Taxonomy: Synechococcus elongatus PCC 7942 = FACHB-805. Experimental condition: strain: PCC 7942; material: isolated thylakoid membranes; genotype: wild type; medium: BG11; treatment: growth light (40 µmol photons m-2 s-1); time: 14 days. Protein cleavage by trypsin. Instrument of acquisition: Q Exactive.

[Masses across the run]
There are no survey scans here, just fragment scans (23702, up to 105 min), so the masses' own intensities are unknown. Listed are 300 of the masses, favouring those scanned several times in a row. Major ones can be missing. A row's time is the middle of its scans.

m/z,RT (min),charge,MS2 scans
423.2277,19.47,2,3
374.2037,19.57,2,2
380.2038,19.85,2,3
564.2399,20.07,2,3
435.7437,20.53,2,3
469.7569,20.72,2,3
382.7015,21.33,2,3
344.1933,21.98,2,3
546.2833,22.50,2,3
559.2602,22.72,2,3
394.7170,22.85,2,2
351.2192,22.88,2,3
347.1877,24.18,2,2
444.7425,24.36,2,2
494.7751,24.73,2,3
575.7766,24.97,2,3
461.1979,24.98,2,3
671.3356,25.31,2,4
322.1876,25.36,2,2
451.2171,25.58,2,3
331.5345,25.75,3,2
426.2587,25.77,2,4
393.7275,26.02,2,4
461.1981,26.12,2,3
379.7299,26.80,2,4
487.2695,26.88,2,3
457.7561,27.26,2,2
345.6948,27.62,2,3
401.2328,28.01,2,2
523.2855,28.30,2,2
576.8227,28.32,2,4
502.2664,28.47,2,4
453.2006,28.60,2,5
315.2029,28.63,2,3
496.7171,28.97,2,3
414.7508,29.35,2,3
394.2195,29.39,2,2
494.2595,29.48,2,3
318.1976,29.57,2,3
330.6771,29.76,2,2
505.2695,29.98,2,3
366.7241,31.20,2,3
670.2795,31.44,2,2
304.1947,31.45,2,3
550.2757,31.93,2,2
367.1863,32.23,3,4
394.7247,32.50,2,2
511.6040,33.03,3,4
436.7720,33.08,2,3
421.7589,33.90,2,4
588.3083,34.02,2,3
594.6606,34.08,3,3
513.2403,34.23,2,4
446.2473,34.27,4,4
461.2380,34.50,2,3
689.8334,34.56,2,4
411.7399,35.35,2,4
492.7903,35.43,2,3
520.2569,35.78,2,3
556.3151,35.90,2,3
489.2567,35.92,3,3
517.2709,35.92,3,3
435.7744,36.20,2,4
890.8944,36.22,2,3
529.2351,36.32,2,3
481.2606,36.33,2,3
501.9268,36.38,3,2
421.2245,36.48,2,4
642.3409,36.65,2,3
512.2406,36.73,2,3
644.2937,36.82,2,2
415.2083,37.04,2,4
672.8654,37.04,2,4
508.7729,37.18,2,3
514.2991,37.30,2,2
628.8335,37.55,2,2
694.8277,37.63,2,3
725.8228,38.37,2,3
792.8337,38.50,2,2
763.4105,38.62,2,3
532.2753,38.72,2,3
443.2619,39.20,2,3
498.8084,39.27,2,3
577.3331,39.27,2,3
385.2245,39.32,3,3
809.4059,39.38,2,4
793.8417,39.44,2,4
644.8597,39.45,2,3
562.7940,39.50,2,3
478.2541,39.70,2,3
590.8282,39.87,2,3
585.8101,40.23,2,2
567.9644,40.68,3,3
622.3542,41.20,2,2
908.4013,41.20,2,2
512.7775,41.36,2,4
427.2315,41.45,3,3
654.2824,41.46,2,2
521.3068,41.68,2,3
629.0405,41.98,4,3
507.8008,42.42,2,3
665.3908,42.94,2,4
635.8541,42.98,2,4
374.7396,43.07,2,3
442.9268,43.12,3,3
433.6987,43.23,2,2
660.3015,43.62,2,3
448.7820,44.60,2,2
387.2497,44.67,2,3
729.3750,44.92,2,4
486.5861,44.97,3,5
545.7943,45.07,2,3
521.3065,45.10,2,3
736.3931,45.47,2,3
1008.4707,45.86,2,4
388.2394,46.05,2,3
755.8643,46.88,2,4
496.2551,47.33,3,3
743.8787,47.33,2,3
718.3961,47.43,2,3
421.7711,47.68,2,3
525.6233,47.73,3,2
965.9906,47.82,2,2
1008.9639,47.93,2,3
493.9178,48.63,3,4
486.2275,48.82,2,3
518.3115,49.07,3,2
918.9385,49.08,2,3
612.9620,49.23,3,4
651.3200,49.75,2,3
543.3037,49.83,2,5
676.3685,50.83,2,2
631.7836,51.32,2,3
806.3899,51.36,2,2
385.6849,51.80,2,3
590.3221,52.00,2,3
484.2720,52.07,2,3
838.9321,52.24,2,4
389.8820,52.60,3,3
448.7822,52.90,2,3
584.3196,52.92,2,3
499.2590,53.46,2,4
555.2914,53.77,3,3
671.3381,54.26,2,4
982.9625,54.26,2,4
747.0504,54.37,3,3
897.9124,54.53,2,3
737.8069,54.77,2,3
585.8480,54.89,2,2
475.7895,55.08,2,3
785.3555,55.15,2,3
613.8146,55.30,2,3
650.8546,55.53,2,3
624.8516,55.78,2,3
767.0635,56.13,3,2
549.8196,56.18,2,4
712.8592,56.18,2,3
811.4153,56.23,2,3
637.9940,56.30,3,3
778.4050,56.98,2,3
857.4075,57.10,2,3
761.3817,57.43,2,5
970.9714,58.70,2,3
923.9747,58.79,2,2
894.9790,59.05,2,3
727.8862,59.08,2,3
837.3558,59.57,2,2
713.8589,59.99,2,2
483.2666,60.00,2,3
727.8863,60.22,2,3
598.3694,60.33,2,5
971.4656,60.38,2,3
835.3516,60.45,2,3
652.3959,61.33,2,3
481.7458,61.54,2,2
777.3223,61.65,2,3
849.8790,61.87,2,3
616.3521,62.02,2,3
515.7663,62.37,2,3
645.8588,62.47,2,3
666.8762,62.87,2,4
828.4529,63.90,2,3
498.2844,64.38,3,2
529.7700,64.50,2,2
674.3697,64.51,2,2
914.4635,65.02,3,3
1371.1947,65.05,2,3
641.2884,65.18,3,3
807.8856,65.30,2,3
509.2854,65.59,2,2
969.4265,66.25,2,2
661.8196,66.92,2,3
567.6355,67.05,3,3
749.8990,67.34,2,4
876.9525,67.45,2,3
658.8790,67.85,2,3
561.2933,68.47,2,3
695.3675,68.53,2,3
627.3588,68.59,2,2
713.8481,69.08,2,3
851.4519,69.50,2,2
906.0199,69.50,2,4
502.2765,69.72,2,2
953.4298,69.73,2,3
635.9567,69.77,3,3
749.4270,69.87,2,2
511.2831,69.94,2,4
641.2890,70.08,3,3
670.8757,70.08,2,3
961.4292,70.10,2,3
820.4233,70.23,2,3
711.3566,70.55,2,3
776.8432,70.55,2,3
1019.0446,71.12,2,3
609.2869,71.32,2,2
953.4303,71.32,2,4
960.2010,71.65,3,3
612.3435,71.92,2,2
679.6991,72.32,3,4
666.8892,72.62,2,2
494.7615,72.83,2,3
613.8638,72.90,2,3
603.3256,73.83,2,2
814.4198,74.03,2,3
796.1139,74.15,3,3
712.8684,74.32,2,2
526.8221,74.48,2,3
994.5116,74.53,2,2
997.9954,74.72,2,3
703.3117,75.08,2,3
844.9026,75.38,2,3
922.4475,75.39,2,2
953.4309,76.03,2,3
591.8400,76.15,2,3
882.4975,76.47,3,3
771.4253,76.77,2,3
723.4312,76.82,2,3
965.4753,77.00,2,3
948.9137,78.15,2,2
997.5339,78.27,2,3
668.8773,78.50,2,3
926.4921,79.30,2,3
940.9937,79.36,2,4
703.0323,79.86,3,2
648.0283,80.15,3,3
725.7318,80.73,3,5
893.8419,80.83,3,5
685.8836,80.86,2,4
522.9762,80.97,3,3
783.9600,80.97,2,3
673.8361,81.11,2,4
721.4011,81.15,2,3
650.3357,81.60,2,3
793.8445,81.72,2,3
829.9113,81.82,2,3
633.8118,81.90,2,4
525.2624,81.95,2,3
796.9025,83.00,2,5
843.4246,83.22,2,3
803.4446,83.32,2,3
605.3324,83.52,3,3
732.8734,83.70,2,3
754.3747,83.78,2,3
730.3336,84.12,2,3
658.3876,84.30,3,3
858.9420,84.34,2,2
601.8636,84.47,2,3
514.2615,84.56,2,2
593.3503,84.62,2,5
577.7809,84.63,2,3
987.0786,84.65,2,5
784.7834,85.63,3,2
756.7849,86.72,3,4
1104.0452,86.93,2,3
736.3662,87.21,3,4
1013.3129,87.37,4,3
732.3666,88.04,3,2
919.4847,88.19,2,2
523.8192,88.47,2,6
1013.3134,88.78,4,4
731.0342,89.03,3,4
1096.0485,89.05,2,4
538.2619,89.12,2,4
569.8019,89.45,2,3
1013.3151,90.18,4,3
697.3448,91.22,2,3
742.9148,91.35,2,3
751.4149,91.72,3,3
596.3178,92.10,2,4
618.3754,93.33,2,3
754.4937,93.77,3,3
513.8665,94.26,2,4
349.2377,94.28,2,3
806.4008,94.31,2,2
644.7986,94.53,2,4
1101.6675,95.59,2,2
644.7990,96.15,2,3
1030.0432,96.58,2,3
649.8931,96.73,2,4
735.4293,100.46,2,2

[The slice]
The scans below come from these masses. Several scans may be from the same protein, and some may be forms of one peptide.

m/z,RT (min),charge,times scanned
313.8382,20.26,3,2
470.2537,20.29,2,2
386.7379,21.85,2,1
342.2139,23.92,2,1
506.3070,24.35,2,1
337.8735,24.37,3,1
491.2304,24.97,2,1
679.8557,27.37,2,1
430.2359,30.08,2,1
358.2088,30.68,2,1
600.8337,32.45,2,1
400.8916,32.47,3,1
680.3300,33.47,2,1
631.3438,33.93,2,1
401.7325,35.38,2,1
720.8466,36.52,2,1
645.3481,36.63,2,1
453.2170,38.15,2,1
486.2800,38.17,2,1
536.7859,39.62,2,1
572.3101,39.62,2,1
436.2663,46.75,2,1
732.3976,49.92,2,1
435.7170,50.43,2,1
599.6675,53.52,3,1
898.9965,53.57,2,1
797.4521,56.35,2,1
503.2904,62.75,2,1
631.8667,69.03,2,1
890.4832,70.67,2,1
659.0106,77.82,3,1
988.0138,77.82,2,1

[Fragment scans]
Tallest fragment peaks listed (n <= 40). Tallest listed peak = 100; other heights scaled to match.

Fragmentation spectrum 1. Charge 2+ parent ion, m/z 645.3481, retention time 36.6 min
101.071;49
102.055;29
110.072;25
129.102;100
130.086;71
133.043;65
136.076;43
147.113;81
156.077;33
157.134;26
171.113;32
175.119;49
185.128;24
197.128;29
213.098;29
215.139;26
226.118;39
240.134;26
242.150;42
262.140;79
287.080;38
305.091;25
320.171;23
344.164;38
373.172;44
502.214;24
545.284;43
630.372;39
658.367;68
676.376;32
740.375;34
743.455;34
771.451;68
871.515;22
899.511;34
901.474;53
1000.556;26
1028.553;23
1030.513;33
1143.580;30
Best hit: RYPQLLQEDK
Confidence in the match: very high, 99%
From: Small ribosomal subunit protein uS3 (rpsC, Q31L13)
Interpreted peaks: 147.113 y1, 262.140 y2, 320.171 b2, 545.284 b4, 658.367 b5, 771.451 b6, 899.511 b7, 1028.553 b8, 1143.580 b9, 129.102 y1-H2O, 130.086 y1-NH3, 373.172 y3-H2O, 502.214 y4-NH3, 630.372 a5, 743.455 a6, 871.515 a7, 1000.556 a8, 101.071 Q immonium, 102.055 E immonium, 136.076 Y immonium

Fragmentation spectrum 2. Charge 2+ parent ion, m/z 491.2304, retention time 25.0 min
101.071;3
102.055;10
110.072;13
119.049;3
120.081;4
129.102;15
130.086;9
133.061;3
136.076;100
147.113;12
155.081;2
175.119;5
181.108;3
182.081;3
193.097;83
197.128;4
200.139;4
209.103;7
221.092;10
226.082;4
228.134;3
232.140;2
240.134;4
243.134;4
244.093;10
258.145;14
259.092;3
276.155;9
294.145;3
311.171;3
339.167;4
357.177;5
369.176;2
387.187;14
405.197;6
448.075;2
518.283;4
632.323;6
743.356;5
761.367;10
Best hit: GYENIEEK
Confidence in the match: very high, 98%
From: UDP-N-acetylglucosamine 1-carboxyvinyltransferase (murA, Q31QC2)
Interpreted peaks: 147.113 y1, 276.155 y2, 405.197 y3, 518.283 y4, 632.323 y5, 761.367 y6, 221.092 b2, 129.102 y1-H2O, 130.086 y1-NH3, 258.145 y2-H2O, 387.187 y3-H2O, 743.356 y6-H2O, 193.097 a2, 200.139 internal NI-CO, 226.082 internal EN-H2O, 228.134 internal NI, 243.134 internal IE, 244.093 internal EN, 259.092 internal EE, 339.167 internal ENI-H2O, 357.177 internal ENI, 102.055 E immonium, 136.076 Y immonium

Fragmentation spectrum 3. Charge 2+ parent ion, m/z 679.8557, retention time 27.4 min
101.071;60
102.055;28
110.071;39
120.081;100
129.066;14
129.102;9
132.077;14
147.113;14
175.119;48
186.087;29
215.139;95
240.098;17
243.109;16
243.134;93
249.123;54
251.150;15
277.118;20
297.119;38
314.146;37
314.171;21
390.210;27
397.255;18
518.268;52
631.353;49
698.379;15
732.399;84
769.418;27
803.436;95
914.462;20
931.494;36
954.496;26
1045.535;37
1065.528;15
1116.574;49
Best hit: LEANQATIQTNR
Confidence in the match: very high, 99%
From: DZANK-type domain-containing protein (Synpcc7942_1402, Q31ND7)
Interpreted peaks: 175.119 y1, 390.210 y3, 518.268 y4, 631.353 y5, 732.399 y6, 803.436 y7, 931.494 y8, 1045.535 y9, 1116.574 y10, 243.134 b2, 314.171 b3, 914.462 y8-NH3, 215.139 a2, 186.087 internal AN, 243.109 internal NQ, 314.146 internal ANQ, 101.071 Q immonium, 102.055 E immonium

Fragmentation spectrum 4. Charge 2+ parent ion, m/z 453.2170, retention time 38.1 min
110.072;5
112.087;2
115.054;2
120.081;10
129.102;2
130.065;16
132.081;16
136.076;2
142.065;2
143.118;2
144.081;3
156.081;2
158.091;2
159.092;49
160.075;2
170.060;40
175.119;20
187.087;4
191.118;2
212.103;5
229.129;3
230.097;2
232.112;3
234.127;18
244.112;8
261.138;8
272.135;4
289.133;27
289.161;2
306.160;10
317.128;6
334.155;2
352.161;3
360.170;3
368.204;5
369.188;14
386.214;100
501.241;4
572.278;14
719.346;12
Best hit: WFADPNR
Confidence in the match: very high, 99%
From: Small ribosomal subunit protein uS3 (rpsC, Q31L13)
Interpreted peaks: 175.119 y1, 289.161 y2, 386.214 y3, 501.241 y4, 572.278 y5, 719.346 y6, 334.155 b2, 158.091 y1-NH3, 272.135 y2-NH3, 368.204 y3-H2O, 369.188 y3-NH3, 306.160 a2, 212.103 internal PN, 112.087 R-NH3 immonium, 120.081 F immonium, 159.092 W immonium

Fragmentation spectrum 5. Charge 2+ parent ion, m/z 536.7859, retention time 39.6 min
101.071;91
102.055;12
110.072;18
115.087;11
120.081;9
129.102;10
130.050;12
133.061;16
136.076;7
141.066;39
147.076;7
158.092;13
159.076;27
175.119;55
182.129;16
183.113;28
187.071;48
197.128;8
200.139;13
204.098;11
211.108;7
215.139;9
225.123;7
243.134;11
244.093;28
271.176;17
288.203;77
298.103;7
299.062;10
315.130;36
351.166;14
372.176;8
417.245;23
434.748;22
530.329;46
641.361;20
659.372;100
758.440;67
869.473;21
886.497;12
Best hit: ADQVELEIR
Confidence in the match: very high, 99%
From: Small ribosomal subunit protein uS3 (rpsC, Q31L13)
Interpreted peaks: 175.119 y1, 288.203 y2, 417.245 y3, 530.329 y4, 659.372 y5, 758.440 y6, 886.497 y7, 187.071 b2, 315.130 b3, 158.092 y1-NH3, 271.176 y2-NH3, 641.361 y5-H2O, 869.473 y7-NH3, 434.748 y7-H2O++, 298.103 b3-NH3, 159.076 a2, 215.139 internal EL-CO, 225.123 internal EL-H2O, 243.134 internal EL, 244.093 internal DQ, 372.176 internal ELE, 101.071 Q immonium, 102.055 E immonium

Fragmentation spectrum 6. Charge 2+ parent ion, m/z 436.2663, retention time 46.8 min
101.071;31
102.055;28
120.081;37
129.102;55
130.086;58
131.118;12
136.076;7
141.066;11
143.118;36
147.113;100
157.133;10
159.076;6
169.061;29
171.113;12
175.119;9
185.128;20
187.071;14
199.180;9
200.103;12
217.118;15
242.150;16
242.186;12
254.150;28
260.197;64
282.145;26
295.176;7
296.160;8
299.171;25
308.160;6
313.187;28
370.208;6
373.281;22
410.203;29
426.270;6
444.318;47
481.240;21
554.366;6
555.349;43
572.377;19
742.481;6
Best hit: EGLQALLK
Confidence in the match: very high, 99%
From: Small ribosomal subunit protein uS3 (rpsC, Q31L13)
Interpreted peaks: 147.113 y1, 260.197 y2, 373.281 y3, 444.318 y4, 572.377 y5, 742.481 y7, 187.071 b2, 129.102 y1-H2O, 130.086 y1-NH3, 242.186 y2-H2O, 555.349 y5-NH3, 169.061 b2-H2O, 282.145 b3-H2O, 410.203 b4-H2O, 481.240 b5-H2O, 102.055 a1, 159.076 a2, 143.118 internal GL-CO, 157.133 internal AL-CO, 171.113 internal GL, 185.128 internal AL, 200.103 internal QA, 242.150 internal LQ, 299.171 internal GLQ, 313.187 internal LQA, 370.208 internal GLQA, 426.270 internal LQAL, 101.071 Q immonium

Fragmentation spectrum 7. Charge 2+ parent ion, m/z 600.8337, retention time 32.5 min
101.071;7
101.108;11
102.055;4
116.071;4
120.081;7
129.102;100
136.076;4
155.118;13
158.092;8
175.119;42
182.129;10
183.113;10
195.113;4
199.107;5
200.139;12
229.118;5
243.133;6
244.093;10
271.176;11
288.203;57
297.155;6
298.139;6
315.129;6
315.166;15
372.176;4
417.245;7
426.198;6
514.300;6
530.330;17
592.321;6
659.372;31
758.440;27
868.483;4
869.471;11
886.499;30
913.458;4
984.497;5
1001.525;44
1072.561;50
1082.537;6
Compared with scan 5, the neutral mass is about 128.10 Da heavier. The peaks in common include scan 5's y1, y2, y3, y4, y5, y6 and y7. Shifted by that mass: scan 5's b2 to 315.166 (b3 here).
Best hit: KADQVELEIR
Confidence in the match: very high, 99%
From: Small ribosomal subunit protein uS3 (rpsC, Q31L13)
Interpreted peaks: 175.119 y1, 288.203 y2, 417.245 y3, 530.330 y4, 659.372 y5, 758.440 y6, 886.499 y7, 1001.525 y8, 1072.561 y9, 200.139 b2, 315.166 b3, 913.458 b8, 158.092 y1-NH3, 271.176 y2-NH3, 868.483 y7-H2O, 869.471 y7-NH3, 984.497 y8-NH3, 182.129 b2-H2O, 183.113 b2-NH3, 297.155 b3-H2O, 298.139 b3-NH3, 426.198 b4-NH3, 101.108 a1, 592.321 prec-NH3++, 229.118 internal VE, 243.133 internal EL, 244.093 internal DQ, 315.129 internal ADQ, 372.176 internal ELE, 101.071 Q immonium, 102.055 E immonium

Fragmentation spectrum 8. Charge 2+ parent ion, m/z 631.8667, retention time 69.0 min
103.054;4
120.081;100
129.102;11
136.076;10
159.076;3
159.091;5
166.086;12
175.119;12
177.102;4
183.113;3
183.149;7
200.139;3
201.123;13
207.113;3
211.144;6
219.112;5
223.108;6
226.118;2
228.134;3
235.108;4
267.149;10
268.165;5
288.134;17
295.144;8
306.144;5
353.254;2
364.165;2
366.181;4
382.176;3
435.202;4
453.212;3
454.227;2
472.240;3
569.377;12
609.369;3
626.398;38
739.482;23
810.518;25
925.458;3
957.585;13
Best hit: ASFFAIGPLLAR
Confidence in the match: very high, 99%
From: UDP-N-acetylglucosamine 1-carboxyvinyltransferase (murA, Q31QC2)
Interpreted peaks: 175.119 y1, 569.377 y5, 626.398 y6, 739.482 y7, 810.518 y8, 957.585 y9, 159.076 b2, 306.144 b3, 453.212 b4, 609.369 y6-NH3, 288.134 b3-H2O, 435.202 b4-H2O, 183.149 internal PL-CO, 207.113 internal SF-CO, 211.144 internal PL, 219.112 internal FA, 235.108 internal SF, 267.149 internal FF-CO, 268.165 internal IGP, 295.144 internal FF, 364.165 internal SFF-H2O, 366.181 internal FFA, 382.176 internal SFF, 120.081 F immonium

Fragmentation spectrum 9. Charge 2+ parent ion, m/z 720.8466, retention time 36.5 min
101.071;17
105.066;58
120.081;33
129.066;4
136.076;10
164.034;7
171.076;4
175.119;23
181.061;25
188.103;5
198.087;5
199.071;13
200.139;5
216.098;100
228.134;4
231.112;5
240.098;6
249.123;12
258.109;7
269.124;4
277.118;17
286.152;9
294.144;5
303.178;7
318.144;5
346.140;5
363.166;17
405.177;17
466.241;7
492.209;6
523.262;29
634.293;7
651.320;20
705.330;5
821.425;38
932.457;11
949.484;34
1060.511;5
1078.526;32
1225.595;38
Best hit: SQFEQVAQGYQR
Confidence in the match: very high, 99%
From: DZANK-type domain-containing protein (Synpcc7942_1402, Q31ND7)
Interpreted peaks: 175.119 y1, 303.178 y2, 466.241 y3, 523.262 y4, 651.320 y5, 821.425 y7, 949.484 y8, 1078.526 y9, 1225.595 y10, 216.098 b2, 363.166 b3, 492.209 b4, 286.152 y2-NH3, 634.293 y5-NH3, 705.330 y6-NH3, 932.457 y8-NH3, 1060.511 y9-H2O, 198.087 b2-H2O, 199.071 b2-NH3, 346.140 b3-NH3, 188.103 a2, 200.139 internal QV-CO, 228.134 internal QV, 240.098 internal EQ-H2O, 249.123 internal FE-CO, 258.109 internal EQ, 277.118 internal FE, 405.177 internal QFE, 101.071 Q immonium, 120.081 F immonium, 136.076 Y immonium

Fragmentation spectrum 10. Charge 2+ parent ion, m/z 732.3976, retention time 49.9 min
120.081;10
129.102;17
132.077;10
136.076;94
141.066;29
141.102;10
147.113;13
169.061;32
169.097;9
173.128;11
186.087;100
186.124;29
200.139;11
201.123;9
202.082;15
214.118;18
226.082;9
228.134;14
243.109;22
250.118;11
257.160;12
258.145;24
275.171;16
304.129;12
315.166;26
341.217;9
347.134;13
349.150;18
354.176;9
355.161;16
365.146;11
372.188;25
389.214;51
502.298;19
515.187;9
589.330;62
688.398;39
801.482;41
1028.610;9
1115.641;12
Best hit: ANYSNILVSINQK
Confidence in the match: very high, 99%
From: DZANK-type domain-containing protein (Synpcc7942_1402, Q31ND7)
Interpreted peaks: 147.113 y1, 275.171 y2, 389.214 y3, 502.298 y4, 589.330 y5, 688.398 y6, 801.482 y7, 1028.610 y9, 1115.641 y10, 186.087 b2, 349.150 b3, 129.102 y1-H2O, 257.160 y2-H2O, 258.145 y2-NH3, 372.188 y3-NH3, 169.061 b2-NH3, 173.128 internal SI-CO, 200.139 internal NI-CO, 201.123 internal SI, 202.082 internal SN, 228.134 internal NI, 243.109 internal NQ, 315.166 internal SNI, 341.217 internal NIL, 347.134 internal NYS-H2O, 365.146 internal NYS, 136.076 Y immonium

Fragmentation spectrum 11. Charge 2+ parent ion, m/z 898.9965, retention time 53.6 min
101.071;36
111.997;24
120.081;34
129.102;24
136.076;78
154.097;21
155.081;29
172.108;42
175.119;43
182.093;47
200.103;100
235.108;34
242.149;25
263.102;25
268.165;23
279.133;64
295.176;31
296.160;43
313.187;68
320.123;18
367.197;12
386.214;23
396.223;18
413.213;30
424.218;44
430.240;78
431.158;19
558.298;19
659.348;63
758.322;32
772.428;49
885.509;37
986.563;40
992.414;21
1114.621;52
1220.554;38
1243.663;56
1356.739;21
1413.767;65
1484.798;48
Best hit: QAIAGLEQTLITQPASR
Confidence in the match: very high, 99%
From: DZANK-type domain-containing protein (Synpcc7942_1402, Q31ND7)
Interpreted peaks: 175.119 y1, 430.240 y4, 558.298 y5, 659.348 y6, 772.428 y7, 885.509 y8, 986.563 y9, 1114.621 y10, 1243.663 y11, 1356.739 y12, 1413.767 y13, 1484.798 y14, 200.103 b2, 313.187 b3, 413.213 y4-NH3, 182.093 b2-H2O, 295.176 b3-H2O, 296.160 b3-NH3, 367.197 b4-NH3, 424.218 b5-NH3, 101.071 a1, 172.108 a2, 242.149 internal IAG

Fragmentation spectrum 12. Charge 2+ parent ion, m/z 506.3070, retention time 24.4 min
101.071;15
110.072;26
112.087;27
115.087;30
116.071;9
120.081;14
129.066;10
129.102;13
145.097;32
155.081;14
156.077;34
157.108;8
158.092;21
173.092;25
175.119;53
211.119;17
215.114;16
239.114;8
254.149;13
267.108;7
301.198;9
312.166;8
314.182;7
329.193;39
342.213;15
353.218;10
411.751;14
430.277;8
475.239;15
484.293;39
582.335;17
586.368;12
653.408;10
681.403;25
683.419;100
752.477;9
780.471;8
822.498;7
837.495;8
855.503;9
Best hit: TARPGVVVGR
Confidence in the match: very high, 99%
From: Small ribosomal subunit protein uS3 (rpsC, Q31L13)
Interpreted peaks: 175.119 y1, 430.277 y4, 586.368 y6, 683.419 y7, 342.213 y7++, 173.092 b2, 329.193 b3, 582.335 b6, 681.403 b7, 780.471 b8, 837.495 b9, 157.108 y1-H2O, 158.092 y1-NH3, 215.114 y2-NH3, 314.182 y3-NH3, 822.498 y8-NH3, 411.751 y8-NH3++, 155.081 b2-H2O, 312.166 b3-NH3, 145.097 a2, 301.198 a3, 653.408 a7, 752.477 a8, 254.149 internal PGV, 353.218 internal PGVV, 112.087 R-NH3 immonium

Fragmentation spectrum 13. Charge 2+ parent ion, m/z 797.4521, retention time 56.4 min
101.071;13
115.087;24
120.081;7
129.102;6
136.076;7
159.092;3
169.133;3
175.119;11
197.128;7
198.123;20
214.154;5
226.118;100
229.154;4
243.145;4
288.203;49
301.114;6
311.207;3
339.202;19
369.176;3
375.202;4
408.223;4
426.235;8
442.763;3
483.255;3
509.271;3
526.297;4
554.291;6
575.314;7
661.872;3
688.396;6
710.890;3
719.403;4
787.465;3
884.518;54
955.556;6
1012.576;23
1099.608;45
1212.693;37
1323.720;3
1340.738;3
Best hit: GVPQLSGAPVLATDLR
Confidence in the match: very high, 99%
From: UDP-N-acetylglucosamine 1-carboxyvinyltransferase (murA, Q31QC2)
Interpreted peaks: 175.119 y1, 288.203 y2, 575.314 y5, 688.396 y6, 787.465 y7, 884.518 y8, 442.763 y8++, 955.556 y9, 1012.576 y10, 1099.608 y11, 1212.693 y12, 1340.738 y13, 719.403 y14++, 1323.720 y13-NH3, 661.872 y13-H2O++, 710.890 y14-NH3++, 129.102 a2, 169.133 internal VP-CO, 197.128 internal VP, 198.123 internal PQ-CO, 226.118 internal PQ, 339.202 internal PQL, 426.235 internal PQLS, 483.255 internal PQLSG, 554.291 internal PQLSGA, 101.071 Q immonium

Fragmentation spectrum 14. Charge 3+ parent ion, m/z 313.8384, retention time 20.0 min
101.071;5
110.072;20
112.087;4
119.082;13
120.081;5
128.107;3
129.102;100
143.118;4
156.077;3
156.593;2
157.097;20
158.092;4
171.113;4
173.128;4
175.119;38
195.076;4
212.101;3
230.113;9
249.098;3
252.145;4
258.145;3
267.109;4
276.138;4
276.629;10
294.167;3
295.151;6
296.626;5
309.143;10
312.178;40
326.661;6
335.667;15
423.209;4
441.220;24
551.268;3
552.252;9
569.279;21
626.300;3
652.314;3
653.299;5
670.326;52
Best hit: LGVTQEHR
Confidence in the match: very high, 99%
From: Small ribosomal subunit protein uS3 (rpsC, Q31L13)
Interpreted peaks: 175.119 y1, 312.178 y2, 156.593 y2++, 441.220 y3, 569.279 y4, 670.326 y5, 335.667 y5++, 171.113 b2, 158.092 y1-NH3, 294.167 y2-H2O, 295.151 y2-NH3, 423.209 y3-H2O, 551.268 y4-H2O, 552.252 y4-NH3, 276.138 y4-H2O++, 276.629 y4-NH3++, 652.314 y5-H2O, 653.299 y5-NH3, 326.661 y5-H2O++, 143.118 a2, 129.102 internal GV-CO, 157.097 internal GV, 212.101 internal TQ-H2O, 230.113 internal TQ, 249.098 internal EH-H2O, 258.145 internal GVT, 267.109 internal EH, 101.071 Q immonium, 110.072 H immonium, 112.087 R-NH3 immonium

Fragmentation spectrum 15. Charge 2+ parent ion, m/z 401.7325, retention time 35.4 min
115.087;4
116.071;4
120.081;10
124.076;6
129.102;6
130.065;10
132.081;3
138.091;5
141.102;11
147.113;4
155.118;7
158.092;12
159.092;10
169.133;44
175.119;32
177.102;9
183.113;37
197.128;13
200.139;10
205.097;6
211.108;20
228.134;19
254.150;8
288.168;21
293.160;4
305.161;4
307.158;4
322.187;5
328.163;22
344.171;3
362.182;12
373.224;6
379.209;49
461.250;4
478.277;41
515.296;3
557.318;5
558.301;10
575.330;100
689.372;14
Best hit: INPVGFR
Confidence in the match: very high, 99%
From: Small ribosomal subunit protein uS3 (rpsC, Q31L13)
Interpreted peaks: 175.119 y1, 322.187 y2, 379.209 y3, 478.277 y4, 575.330 y5, 288.168 y5++, 689.372 y6, 228.134 b2, 158.092 y1-NH3, 305.161 y2-NH3, 362.182 y3-NH3, 461.250 y4-NH3, 558.301 y5-NH3, 211.108 b2-NH3, 200.139 a2, 169.133 internal PV-CO, 177.102 internal GF-CO, 197.128 internal PV, 205.097 internal GF, 254.150 internal PVG, 120.081 F immonium

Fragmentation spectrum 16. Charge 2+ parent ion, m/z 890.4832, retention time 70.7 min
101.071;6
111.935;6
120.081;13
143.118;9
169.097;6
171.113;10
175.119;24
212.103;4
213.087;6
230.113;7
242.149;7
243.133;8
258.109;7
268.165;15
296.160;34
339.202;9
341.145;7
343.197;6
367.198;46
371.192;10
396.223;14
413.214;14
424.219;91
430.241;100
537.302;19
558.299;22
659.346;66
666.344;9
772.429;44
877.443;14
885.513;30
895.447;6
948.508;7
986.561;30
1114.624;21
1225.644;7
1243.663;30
Against scan 11, this peptide measures about 17.03 Da lighter. Recurring here: scan 11's y4, y5, y6, y7, y8, y9, y10 and y11. Moved by the same mass: that scan's b3 to 296.160.
Best hit: (-17.03)-QAIAGLEQTLITQPASR
Confidence in the match: very high, 99%
From: DZANK-type domain-containing protein (Synpcc7942_1402, Q31ND7)
Interpreted peaks: 175.119 y1, 430.241 y4, 558.299 y5, 659.346 y6, 772.429 y7, 885.513 y8, 986.561 y9, 1114.624 y10, 1243.663 y11, 296.160 b3, 367.198 b4, 424.219 b5, 537.302 b6, 666.344 b7, 895.447 b9, 413.214 y4-NH3, 1225.644 y11-H2O, 877.443 b9-H2O, 268.165 a3, 339.202 a4, 396.223 a5, 143.118 internal GL-CO, 169.097 internal PA, 171.113 internal GL, 212.103 internal QT-H2O, 230.113 internal QT, 242.149 internal IAG, 243.133 internal LE, 258.109 internal EQ, 343.197 internal QTL, 371.192 internal LEQ, 101.071 Q immonium

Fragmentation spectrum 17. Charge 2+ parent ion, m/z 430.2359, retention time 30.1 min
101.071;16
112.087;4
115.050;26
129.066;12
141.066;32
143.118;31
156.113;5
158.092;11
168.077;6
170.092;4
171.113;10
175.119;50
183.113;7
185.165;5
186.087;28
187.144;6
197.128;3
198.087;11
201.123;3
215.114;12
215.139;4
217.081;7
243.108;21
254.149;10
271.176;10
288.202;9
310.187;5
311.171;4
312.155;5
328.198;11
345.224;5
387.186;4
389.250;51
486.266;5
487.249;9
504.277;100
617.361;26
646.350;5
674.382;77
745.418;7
Best hit: GGAGIDTLR
Confidence in the match: very high, 99%
From: Small ribosomal subunit protein uS3 (rpsC, Q31L13)
Interpreted peaks: 175.119 y1, 288.202 y2, 389.250 y3, 504.277 y4, 617.361 y5, 674.382 y6, 745.418 y7, 115.050 b2, 186.087 b3, 243.108 b4, 271.176 y2-NH3, 486.266 y4-H2O, 487.249 y4-NH3, 168.077 b3-H2O, 158.092 a3, 215.114 a4, 101.071 internal GA-CO, 129.066 internal GA, 143.118 internal GI-CO, 171.113 internal GI, 187.144 internal TL-CO, 197.128 internal TL-H2O, 215.139 internal TL, 217.081 internal DT, 387.186 internal GIDT, 112.087 R-NH3 immonium

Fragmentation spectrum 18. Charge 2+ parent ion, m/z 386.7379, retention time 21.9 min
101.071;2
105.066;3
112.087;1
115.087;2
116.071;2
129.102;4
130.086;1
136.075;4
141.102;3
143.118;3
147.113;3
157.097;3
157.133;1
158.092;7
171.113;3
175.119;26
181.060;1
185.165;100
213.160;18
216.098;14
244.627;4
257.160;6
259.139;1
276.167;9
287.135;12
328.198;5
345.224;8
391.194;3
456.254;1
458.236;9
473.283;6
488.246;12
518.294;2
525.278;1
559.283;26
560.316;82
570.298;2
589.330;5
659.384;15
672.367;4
Best hit: LVSQAVR
Confidence in the match: high, 90%
From: DZANK-type domain-containing protein (Synpcc7942_1402, Q31ND7)
Interpreted peaks: 175.119 y1, 345.224 y3, 473.283 y4, 560.316 y5, 659.384 y6, 213.160 b2, 158.092 y1-NH3, 257.160 y2-NH3, 328.198 y3-NH3, 456.254 y4-NH3, 185.165 a2, 143.118 internal AV-CO, 171.113 internal AV, 216.098 internal SQ, 287.135 internal SQA, 101.071 Q immonium, 112.087 R-NH3 immonium

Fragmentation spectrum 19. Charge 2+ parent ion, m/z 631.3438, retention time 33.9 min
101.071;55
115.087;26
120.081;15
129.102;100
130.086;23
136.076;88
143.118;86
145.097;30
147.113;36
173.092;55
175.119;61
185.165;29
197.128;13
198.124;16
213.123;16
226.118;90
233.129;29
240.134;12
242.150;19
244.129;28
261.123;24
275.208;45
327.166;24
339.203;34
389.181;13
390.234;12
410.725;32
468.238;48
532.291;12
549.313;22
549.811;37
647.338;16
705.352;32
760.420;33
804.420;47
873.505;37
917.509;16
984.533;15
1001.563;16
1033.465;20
Best hit: YPQLLQEDKK
Confidence in the match: very high, 99%
From: Small ribosomal subunit protein uS3 (rpsC, Q31L13)
Interpreted peaks: 147.113 y1, 275.208 y2, 390.234 y3, 647.338 y5, 760.420 y6, 873.505 y7, 1001.563 y8, 549.811 y9++, 261.123 b2, 389.181 b3, 129.102 y1-H2O, 130.086 y1-NH3, 984.533 y8-NH3, 233.129 a2, 339.203 internal PQL, 101.071 Q immonium, 136.076 Y immonium

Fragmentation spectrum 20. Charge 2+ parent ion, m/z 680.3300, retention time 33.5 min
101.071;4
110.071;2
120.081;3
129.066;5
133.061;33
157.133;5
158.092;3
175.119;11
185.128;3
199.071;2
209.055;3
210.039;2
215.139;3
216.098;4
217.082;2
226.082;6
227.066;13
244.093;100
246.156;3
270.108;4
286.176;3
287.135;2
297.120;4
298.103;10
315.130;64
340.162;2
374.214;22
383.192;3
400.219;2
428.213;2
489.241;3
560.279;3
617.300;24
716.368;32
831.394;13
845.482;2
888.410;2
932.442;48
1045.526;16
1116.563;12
Best hit: DQAITDVGADQAR
Confidence in the match: very high, 99%
From: DZANK-type domain-containing protein (Synpcc7942_1402, Q31ND7)
Interpreted peaks: 175.119 y1, 246.156 y2, 374.214 y3, 489.241 y4, 560.279 y5, 617.300 y6, 716.368 y7, 831.394 y8, 932.442 y9, 1045.526 y10, 1116.563 y11, 244.093 b2, 315.130 b3, 428.213 b4, 158.092 y1-NH3, 226.082 b2-H2O, 227.066 b2-NH3, 297.120 b3-H2O, 298.103 b3-NH3, 216.098 a2, 287.135 a3, 400.219 a4, 129.066 internal GA, 157.133 internal AI-CO, 185.128 internal AI, 199.071 internal TD-H2O, 215.139 internal IT, 217.082 internal TD, 286.176 internal AIT, 101.071 Q immonium

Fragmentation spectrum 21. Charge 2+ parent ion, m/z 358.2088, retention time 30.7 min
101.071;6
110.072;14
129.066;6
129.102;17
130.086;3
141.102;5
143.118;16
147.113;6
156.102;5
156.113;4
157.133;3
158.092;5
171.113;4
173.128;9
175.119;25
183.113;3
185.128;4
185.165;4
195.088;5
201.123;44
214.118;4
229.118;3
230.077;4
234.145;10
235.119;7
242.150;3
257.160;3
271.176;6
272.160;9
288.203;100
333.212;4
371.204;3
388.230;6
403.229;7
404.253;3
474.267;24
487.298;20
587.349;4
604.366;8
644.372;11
Best hit: AGIADIR
Confidence in the match: moderate, 65%
Other candidates: AGLADLR [very low, 30%]
The I/L forms fit the peaks equally well.
From: Small ribosomal subunit protein uS3 (rpsC, Q31L13)
Interpreted peaks for the first candidate: 175.119 y1, 288.203 y2, 403.229 y3, 474.267 y4, 587.349 y5, 644.372 y6, 129.066 b2, 242.150 b3, 158.092 y1-NH3, 271.176 y2-NH3, 101.071 a2, 143.118 internal GI-CO, 157.133 internal IA-CO, 171.113 internal GI, 185.128 internal IA, 201.123 internal DI-CO, 229.118 internal DI

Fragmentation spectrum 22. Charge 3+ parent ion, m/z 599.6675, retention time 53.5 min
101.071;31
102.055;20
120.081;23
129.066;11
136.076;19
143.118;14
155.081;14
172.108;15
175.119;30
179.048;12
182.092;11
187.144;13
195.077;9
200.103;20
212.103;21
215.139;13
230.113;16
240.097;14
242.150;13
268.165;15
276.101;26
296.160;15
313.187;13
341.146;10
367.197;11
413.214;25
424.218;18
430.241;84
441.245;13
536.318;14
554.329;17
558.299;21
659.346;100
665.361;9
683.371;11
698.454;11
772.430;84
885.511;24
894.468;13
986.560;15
Same neutral mass as scan 11, in a different charge state and at about the same time. Shared peaks include that scan's b3, y1, y4, y5, y6, y7, y8 and y9.
Best hit: QAIAGLEQTLITQPASR
Confidence in the match: very high, 99%
From: DZANK-type domain-containing protein (Synpcc7942_1402, Q31ND7)
Interpreted peaks: 175.119 y1, 430.241 y4, 558.299 y5, 659.346 y6, 772.430 y7, 885.511 y8, 986.560 y9, 200.103 b2, 313.187 b3, 441.245 b5, 554.329 b6, 683.371 b7, 413.214 y4-NH3, 182.092 b2-H2O, 296.160 b3-NH3, 367.197 b4-NH3, 424.218 b5-NH3, 536.318 b6-H2O, 665.361 b7-H2O, 894.468 b9-H2O, 101.071 a1, 172.108 a2, 129.066 internal AG, 187.144 internal TL-CO, 212.103 internal QT-H2O, 215.139 internal TL, 230.113 internal QT, 242.150 internal IAG, 102.055 E immonium

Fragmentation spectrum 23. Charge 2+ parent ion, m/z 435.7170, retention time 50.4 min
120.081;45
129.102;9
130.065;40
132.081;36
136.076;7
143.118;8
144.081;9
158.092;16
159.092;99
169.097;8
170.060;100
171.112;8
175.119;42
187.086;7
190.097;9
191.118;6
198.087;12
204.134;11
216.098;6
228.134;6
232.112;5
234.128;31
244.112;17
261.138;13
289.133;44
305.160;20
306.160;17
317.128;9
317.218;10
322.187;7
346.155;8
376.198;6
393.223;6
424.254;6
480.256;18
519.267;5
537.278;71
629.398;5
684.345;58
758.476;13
Best hit: WFGSAFR
Confidence in the match: very high, 99%
From: DZANK-type domain-containing protein (Synpcc7942_1402, Q31ND7)
Interpreted peaks: 175.119 y1, 322.187 y2, 393.223 y3, 480.256 y4, 537.278 y5, 684.345 y6, 158.092 y1-NH3, 305.160 y2-NH3, 376.198 y3-NH3, 519.267 y5-H2O, 306.160 a2, 198.087 internal GSA-H2O, 216.098 internal GSA, 120.081 F immonium, 159.092 W immonium

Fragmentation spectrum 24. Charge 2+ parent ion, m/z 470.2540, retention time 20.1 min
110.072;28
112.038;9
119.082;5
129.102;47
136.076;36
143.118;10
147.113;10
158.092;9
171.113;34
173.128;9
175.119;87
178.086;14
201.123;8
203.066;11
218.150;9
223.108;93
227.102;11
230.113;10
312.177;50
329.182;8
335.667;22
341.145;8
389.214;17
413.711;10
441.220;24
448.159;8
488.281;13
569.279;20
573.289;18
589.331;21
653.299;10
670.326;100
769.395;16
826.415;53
The same neutral mass as scan 14, at another charge and at about the same time. The peaks in common include scan 14's b2, y1, y2, y3, y4, y5 and y5++.
Best hit: LGVTQEHR
Confidence in the match: very high, 99%
From: Small ribosomal subunit protein uS3 (rpsC, Q31L13)
Interpreted peaks: 175.119 y1, 312.177 y2, 441.220 y3, 569.279 y4, 670.326 y5, 335.667 y5++, 769.395 y6, 826.415 y7, 413.711 y7++, 171.113 b2, 158.092 y1-NH3, 653.299 y5-NH3, 143.118 a2, 173.128 internal VT-CO, 201.123 internal VT, 230.113 internal TQ, 329.182 internal VTQ, 110.072 H immonium

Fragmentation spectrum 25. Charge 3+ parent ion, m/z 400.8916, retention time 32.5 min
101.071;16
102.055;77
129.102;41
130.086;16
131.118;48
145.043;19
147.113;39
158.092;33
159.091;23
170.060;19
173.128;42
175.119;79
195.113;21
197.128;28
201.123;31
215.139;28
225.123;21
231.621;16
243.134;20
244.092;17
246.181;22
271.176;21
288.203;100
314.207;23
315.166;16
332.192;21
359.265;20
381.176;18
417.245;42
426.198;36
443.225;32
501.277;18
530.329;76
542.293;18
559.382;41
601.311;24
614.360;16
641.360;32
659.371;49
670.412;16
Same neutral mass as scan 7, in a different charge state and at about the same time. Recurring here: scan 7's b3, y1, y2, y3, y4 and y5.
Best hit: KADQVELEIR
Confidence in the match: very high, 99%
From: Small ribosomal subunit protein uS3 (rpsC, Q31L13)
Interpreted peaks: 175.119 y1, 288.203 y2, 417.245 y3, 530.329 y4, 659.371 y5, 315.166 b3, 443.225 b4, 542.293 b5, 158.092 y1-NH3, 271.176 y2-NH3, 641.360 y5-H2O, 426.198 b4-NH3, 215.139 internal EL-CO, 225.123 internal EL-H2O, 243.134 internal EL, 244.092 internal DQ, 101.071 Q immonium, 102.055 E immonium

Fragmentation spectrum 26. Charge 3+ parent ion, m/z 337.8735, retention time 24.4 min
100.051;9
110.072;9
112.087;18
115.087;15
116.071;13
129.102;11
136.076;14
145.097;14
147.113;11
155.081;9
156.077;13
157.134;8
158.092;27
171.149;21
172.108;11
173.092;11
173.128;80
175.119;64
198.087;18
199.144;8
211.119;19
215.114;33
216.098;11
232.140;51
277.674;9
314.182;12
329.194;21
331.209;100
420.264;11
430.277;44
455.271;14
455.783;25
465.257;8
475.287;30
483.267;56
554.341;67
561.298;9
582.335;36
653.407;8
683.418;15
The same neutral mass as scan 12, at another charge and at about the same time. Recurring here: that scan's b2, b3, b6, y1, y4 and y7.
Best hit: TARPGVVVGR
Confidence in the match: very high, 99%
From: Small ribosomal subunit protein uS3 (rpsC, Q31L13)
Interpreted peaks: 175.119 y1, 232.140 y2, 331.209 y3, 430.277 y4, 683.418 y7, 420.264 y8++, 455.783 y9++, 173.092 b2, 329.194 b3, 483.267 b5, 582.335 b6, 158.092 y1-NH3, 215.114 y2-NH3, 314.182 y3-NH3, 155.081 b2-H2O, 465.257 b5-H2O, 145.097 a2, 455.271 a5, 554.341 a6, 171.149 internal VV-CO, 199.144 internal VV, 112.087 R-NH3 immonium

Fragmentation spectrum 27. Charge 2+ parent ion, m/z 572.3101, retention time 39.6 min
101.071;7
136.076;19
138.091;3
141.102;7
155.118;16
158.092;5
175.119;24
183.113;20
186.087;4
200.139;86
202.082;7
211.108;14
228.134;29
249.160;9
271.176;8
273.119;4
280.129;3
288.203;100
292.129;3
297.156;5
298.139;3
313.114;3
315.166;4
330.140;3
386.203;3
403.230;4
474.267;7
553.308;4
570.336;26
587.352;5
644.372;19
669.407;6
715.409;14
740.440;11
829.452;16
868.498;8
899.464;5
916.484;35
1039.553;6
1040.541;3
Best hit: NLSNAGIADIR
Confidence in the match: very high, 99%
From: Small ribosomal subunit protein uS3 (rpsC, Q31L13)
Interpreted peaks: 175.119 y1, 288.203 y2, 403.230 y3, 474.267 y4, 587.352 y5, 644.372 y6, 715.409 y7, 829.452 y8, 916.484 y9, 228.134 b2, 315.166 b3, 158.092 y1-NH3, 271.176 y2-NH3, 386.203 y3-NH3, 899.464 y9-NH3, 211.108 b2-NH3, 297.156 b3-H2O, 298.139 b3-NH3, 200.139 a2, 186.087 internal NA, 202.082 internal SN, 273.119 internal SNA, 330.140 internal SNAG
Likely interfering peptide: LYQAVPANLR, 2+, precursor 572.83. Ions: 570.336 y5, 669.407 y6, 740.440 y7, 868.498 y8

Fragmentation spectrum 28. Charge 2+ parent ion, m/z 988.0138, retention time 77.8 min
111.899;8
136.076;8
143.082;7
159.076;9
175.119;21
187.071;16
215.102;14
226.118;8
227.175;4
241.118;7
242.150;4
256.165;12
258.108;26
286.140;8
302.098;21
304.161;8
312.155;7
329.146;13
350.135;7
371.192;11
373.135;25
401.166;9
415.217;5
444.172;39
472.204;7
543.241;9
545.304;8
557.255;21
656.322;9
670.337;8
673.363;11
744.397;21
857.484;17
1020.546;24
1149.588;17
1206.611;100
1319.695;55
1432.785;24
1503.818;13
Best hit: VDADAALLGEYIAQQLER
Confidence in the match: very high, 99%
From: Small ribosomal subunit protein uS3 (rpsC, Q31L13)
Interpreted peaks: 175.119 y1, 304.161 y2, 545.304 y4, 673.363 y5, 744.397 y6, 857.484 y7, 1020.546 y8, 1149.588 y9, 1206.611 y10, 1319.695 y11, 1432.785 y12, 1503.818 y13, 215.102 b2, 286.140 b3, 401.166 b4, 472.204 b5, 543.241 b6, 656.322 b7, 143.082 internal AA, 159.076 internal DA-CO, 187.071 internal DA, 227.175 internal LL, 242.150 internal QL, 256.165 internal AAL, 258.108 internal ADA, 302.098 internal DAD, 329.146 internal ADAA, 350.135 internal GEY, 371.192 internal QLE, 373.135 internal DADA, 136.076 Y immonium

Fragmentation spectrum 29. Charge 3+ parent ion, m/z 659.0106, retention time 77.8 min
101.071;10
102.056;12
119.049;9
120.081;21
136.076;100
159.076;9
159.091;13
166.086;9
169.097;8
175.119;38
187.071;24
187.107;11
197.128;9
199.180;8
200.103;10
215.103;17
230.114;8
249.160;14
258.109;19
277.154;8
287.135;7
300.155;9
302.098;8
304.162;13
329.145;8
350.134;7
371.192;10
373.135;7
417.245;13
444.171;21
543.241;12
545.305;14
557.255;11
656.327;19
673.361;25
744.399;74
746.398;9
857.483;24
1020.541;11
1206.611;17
Same neutral mass as scan 28, at another charge and at about the same time. The peaks in common include scan 28's y1, y2, y4, y5, y6, y7, y8 and y10.
Best hit: VDADAALLGEYIAQQLER
Confidence in the match: very high, 99%
From: Small ribosomal subunit protein uS3 (rpsC, Q31L13)
Interpreted peaks: 175.119 y1, 304.162 y2, 417.245 y3, 545.305 y4, 673.361 y5, 744.399 y6, 857.483 y7, 1020.541 y8, 1206.611 y10, 215.103 b2, 543.241 b6, 656.327 b7, 287.135 y2-NH3, 187.107 a2, 159.076 internal DA-CO, 187.071 internal DA, 200.103 internal AQ, 249.160 internal YI-CO, 258.109 internal ADA, 277.154 internal YI, 300.155 internal LGE, 302.098 internal DAD, 329.145 internal ADAA, 350.134 internal GEY, 371.192 internal QLE, 373.135 internal DADA, 101.071 Q immonium, 102.056 E immonium, 136.076 Y immonium

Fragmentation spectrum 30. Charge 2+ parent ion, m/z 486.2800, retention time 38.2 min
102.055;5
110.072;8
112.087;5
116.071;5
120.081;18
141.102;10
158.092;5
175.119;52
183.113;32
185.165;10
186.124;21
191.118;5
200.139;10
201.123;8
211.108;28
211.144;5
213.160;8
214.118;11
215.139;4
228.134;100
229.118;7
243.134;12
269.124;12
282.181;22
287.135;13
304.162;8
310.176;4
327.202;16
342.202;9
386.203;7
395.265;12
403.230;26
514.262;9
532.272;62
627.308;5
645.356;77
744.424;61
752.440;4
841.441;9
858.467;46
Best hit: INVIEVER
Confidence in the match: very high, 99%
From: Small ribosomal subunit protein uS3 (rpsC, Q31L13)
Interpreted peaks: 175.119 y1, 304.162 y2, 403.230 y3, 532.272 y4, 645.356 y5, 744.424 y6, 858.467 y7, 228.134 b2, 327.202 b3, 158.092 y1-NH3, 287.135 y2-NH3, 386.203 y3-NH3, 514.262 y4-H2O, 841.441 y7-NH3, 211.108 b2-NH3, 310.176 b3-NH3, 200.139 a2, 185.165 internal VI-CO, 186.124 internal NV-CO, 201.123 internal EV-CO, 213.160 internal VI, 214.118 internal NV, 215.139 internal IE-CO, 229.118 internal EV, 243.134 internal IE, 342.202 internal VIE, 102.055 E immonium, 112.087 R-NH3 immonium

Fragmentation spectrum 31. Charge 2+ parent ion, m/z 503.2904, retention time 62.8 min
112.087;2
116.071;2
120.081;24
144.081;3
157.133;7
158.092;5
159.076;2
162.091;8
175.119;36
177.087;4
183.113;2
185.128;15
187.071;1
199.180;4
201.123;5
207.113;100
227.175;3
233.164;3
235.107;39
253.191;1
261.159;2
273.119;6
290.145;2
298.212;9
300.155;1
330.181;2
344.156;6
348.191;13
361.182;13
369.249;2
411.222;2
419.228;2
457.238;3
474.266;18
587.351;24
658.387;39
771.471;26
Best hit: SFLALLADR
Confidence in the match: very high, 99%
From: DZANK-type domain-containing protein (Synpcc7942_1402, Q31ND7)
Interpreted peaks: 175.119 y1, 290.145 y2, 361.182 y3, 474.266 y4, 587.351 y5, 658.387 y6, 771.471 y7, 235.107 b2, 348.191 b3, 419.228 b4, 158.092 y1-NH3, 273.119 y2-NH3, 344.156 y3-NH3, 457.238 y4-NH3, 330.181 b3-H2O, 207.113 a2, 157.133 internal LA-CO, 159.076 internal AD-CO, 185.128 internal LA, 187.071 internal AD, 199.180 internal LL-CO, 227.175 internal LL, 233.164 internal FL-CO, 261.159 internal FL, 298.212 internal LAL, 300.155 internal LAD, 369.249 internal ALLA, 112.087 R-NH3 immonium, 120.081 F immonium

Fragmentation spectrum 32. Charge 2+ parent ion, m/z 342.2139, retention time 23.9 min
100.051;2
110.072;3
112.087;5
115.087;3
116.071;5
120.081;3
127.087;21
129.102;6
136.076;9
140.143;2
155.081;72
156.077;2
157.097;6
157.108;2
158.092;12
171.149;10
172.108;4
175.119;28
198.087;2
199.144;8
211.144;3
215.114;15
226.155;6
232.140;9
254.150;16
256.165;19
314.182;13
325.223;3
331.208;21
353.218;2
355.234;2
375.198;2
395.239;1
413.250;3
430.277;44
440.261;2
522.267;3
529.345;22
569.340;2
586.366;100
Compared with scan 26, this peptide measures about 328.19 Da lighter. The peaks in common include scan 26's y1, y2, y3 and y4. Moved by the same mass: that scan's b5 to 155.081 (b2 here), b6 to 254.150 (b3 here).
Best hit: PGVVVGR
Confidence in the match: very high, 99%
From: Small ribosomal subunit protein uS3 (rpsC, Q31L13)
Interpreted peaks: 175.119 y1, 232.140 y2, 331.208 y3, 430.277 y4, 529.345 y5, 586.366 y6, 155.081 b2, 254.150 b3, 353.218 b4, 157.108 y1-H2O, 158.092 y1-NH3, 215.114 y2-NH3, 314.182 y3-NH3, 413.250 y4-NH3, 569.340 y6-NH3, 127.087 a2, 226.155 a3, 325.223 a4, 129.102 internal GV-CO, 157.097 internal GV, 171.149 internal VV-CO, 199.144 internal VV, 256.165 internal GVV, 355.234 internal GVVV, 112.087 R-NH3 immonium

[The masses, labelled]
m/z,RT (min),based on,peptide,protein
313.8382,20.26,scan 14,LGVTQEHR,rpsC
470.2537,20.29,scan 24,LGVTQEHR,rpsC
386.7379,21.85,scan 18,LVSQAVR,DZANK-type domain-containing protein (Q31ND7)
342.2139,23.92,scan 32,PGVVVGR,rpsC
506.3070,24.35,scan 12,TARPGVVVGR,rpsC
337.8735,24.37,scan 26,TARPGVVVGR,rpsC
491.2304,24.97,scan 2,GYENIEEK,murA
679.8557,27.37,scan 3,LEANQATIQTNR,DZANK-type domain-containing protein (Q31ND7)
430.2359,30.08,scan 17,GGAGIDTLR,rpsC
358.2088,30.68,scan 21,AGIADIR (I or L uncertain),rpsC
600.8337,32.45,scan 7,KADQVELEIR,rpsC
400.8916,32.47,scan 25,KADQVELEIR,rpsC
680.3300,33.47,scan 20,DQAITDVGADQAR,DZANK-type domain-containing protein (Q31ND7)
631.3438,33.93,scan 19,YPQLLQEDKK,rpsC
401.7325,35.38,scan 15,INPVGFR,rpsC
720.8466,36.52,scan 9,SQFEQVAQGYQR,DZANK-type domain-containing protein (Q31ND7)
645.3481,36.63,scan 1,RYPQLLQEDK,rpsC
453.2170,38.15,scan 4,WFADPNR,rpsC
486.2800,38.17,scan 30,INVIEVER,rpsC
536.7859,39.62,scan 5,ADQVELEIR,rpsC
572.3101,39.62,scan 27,NLSNAGIADIR,rpsC
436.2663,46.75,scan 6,EGLQALLK,rpsC
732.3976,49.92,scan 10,ANYSNILVSINQK,DZANK-type domain-containing protein (Q31ND7)
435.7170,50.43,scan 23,WFGSAFR,DZANK-type domain-containing protein (Q31ND7)
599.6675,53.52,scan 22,QAIAGLEQTLITQPASR,DZANK-type domain-containing protein (Q31ND7)
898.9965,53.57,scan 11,QAIAGLEQTLITQPASR,DZANK-type domain-containing protein (Q31ND7)
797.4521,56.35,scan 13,GVPQLSGAPVLATDLR,murA
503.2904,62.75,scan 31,SFLALLADR,DZANK-type domain-containing protein (Q31ND7)
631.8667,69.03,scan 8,ASFFAIGPLLAR,murA
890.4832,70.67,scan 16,(-17.03)-QAIAGLEQTLITQPASR,DZANK-type domain-containing protein (Q31ND7)
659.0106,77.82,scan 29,VDADAALLGEYIAQQLER,rpsC
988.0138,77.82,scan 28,VDADAALLGEYIAQQLER,rpsC

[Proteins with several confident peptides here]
- Scans 1, 4, 5, 6, 7, 12, 14, 15, 17, 19, 21, 24, 25, 26, 27, 28, 29, 30 and 32: 15 peptides of Small ribosomal subunit protein uS3 (rpsC, Q31L13). These scans cover residues 5-19, 22-38, 46-56, 60-96 and 104-129 of its 244 residues.
- Scans 2, 8 and 13: 3 peptides of UDP-N-acetylglucosamine 1-carboxyvinyltransferase (murA, Q31QC2). These scans cover residues 65-76, 332-347 and 374-381 of its 395 residues.
- Scans 3, 9, 10, 11, 16, 18, 20, 22, 23 and 31: 8 peptides of DZANK-type domain-containing protein (Synpcc7942_1402, Q31ND7). These scans cover residues 8-14, 85-91, 135-147, 179-191 and 194-243 of its 419 residues.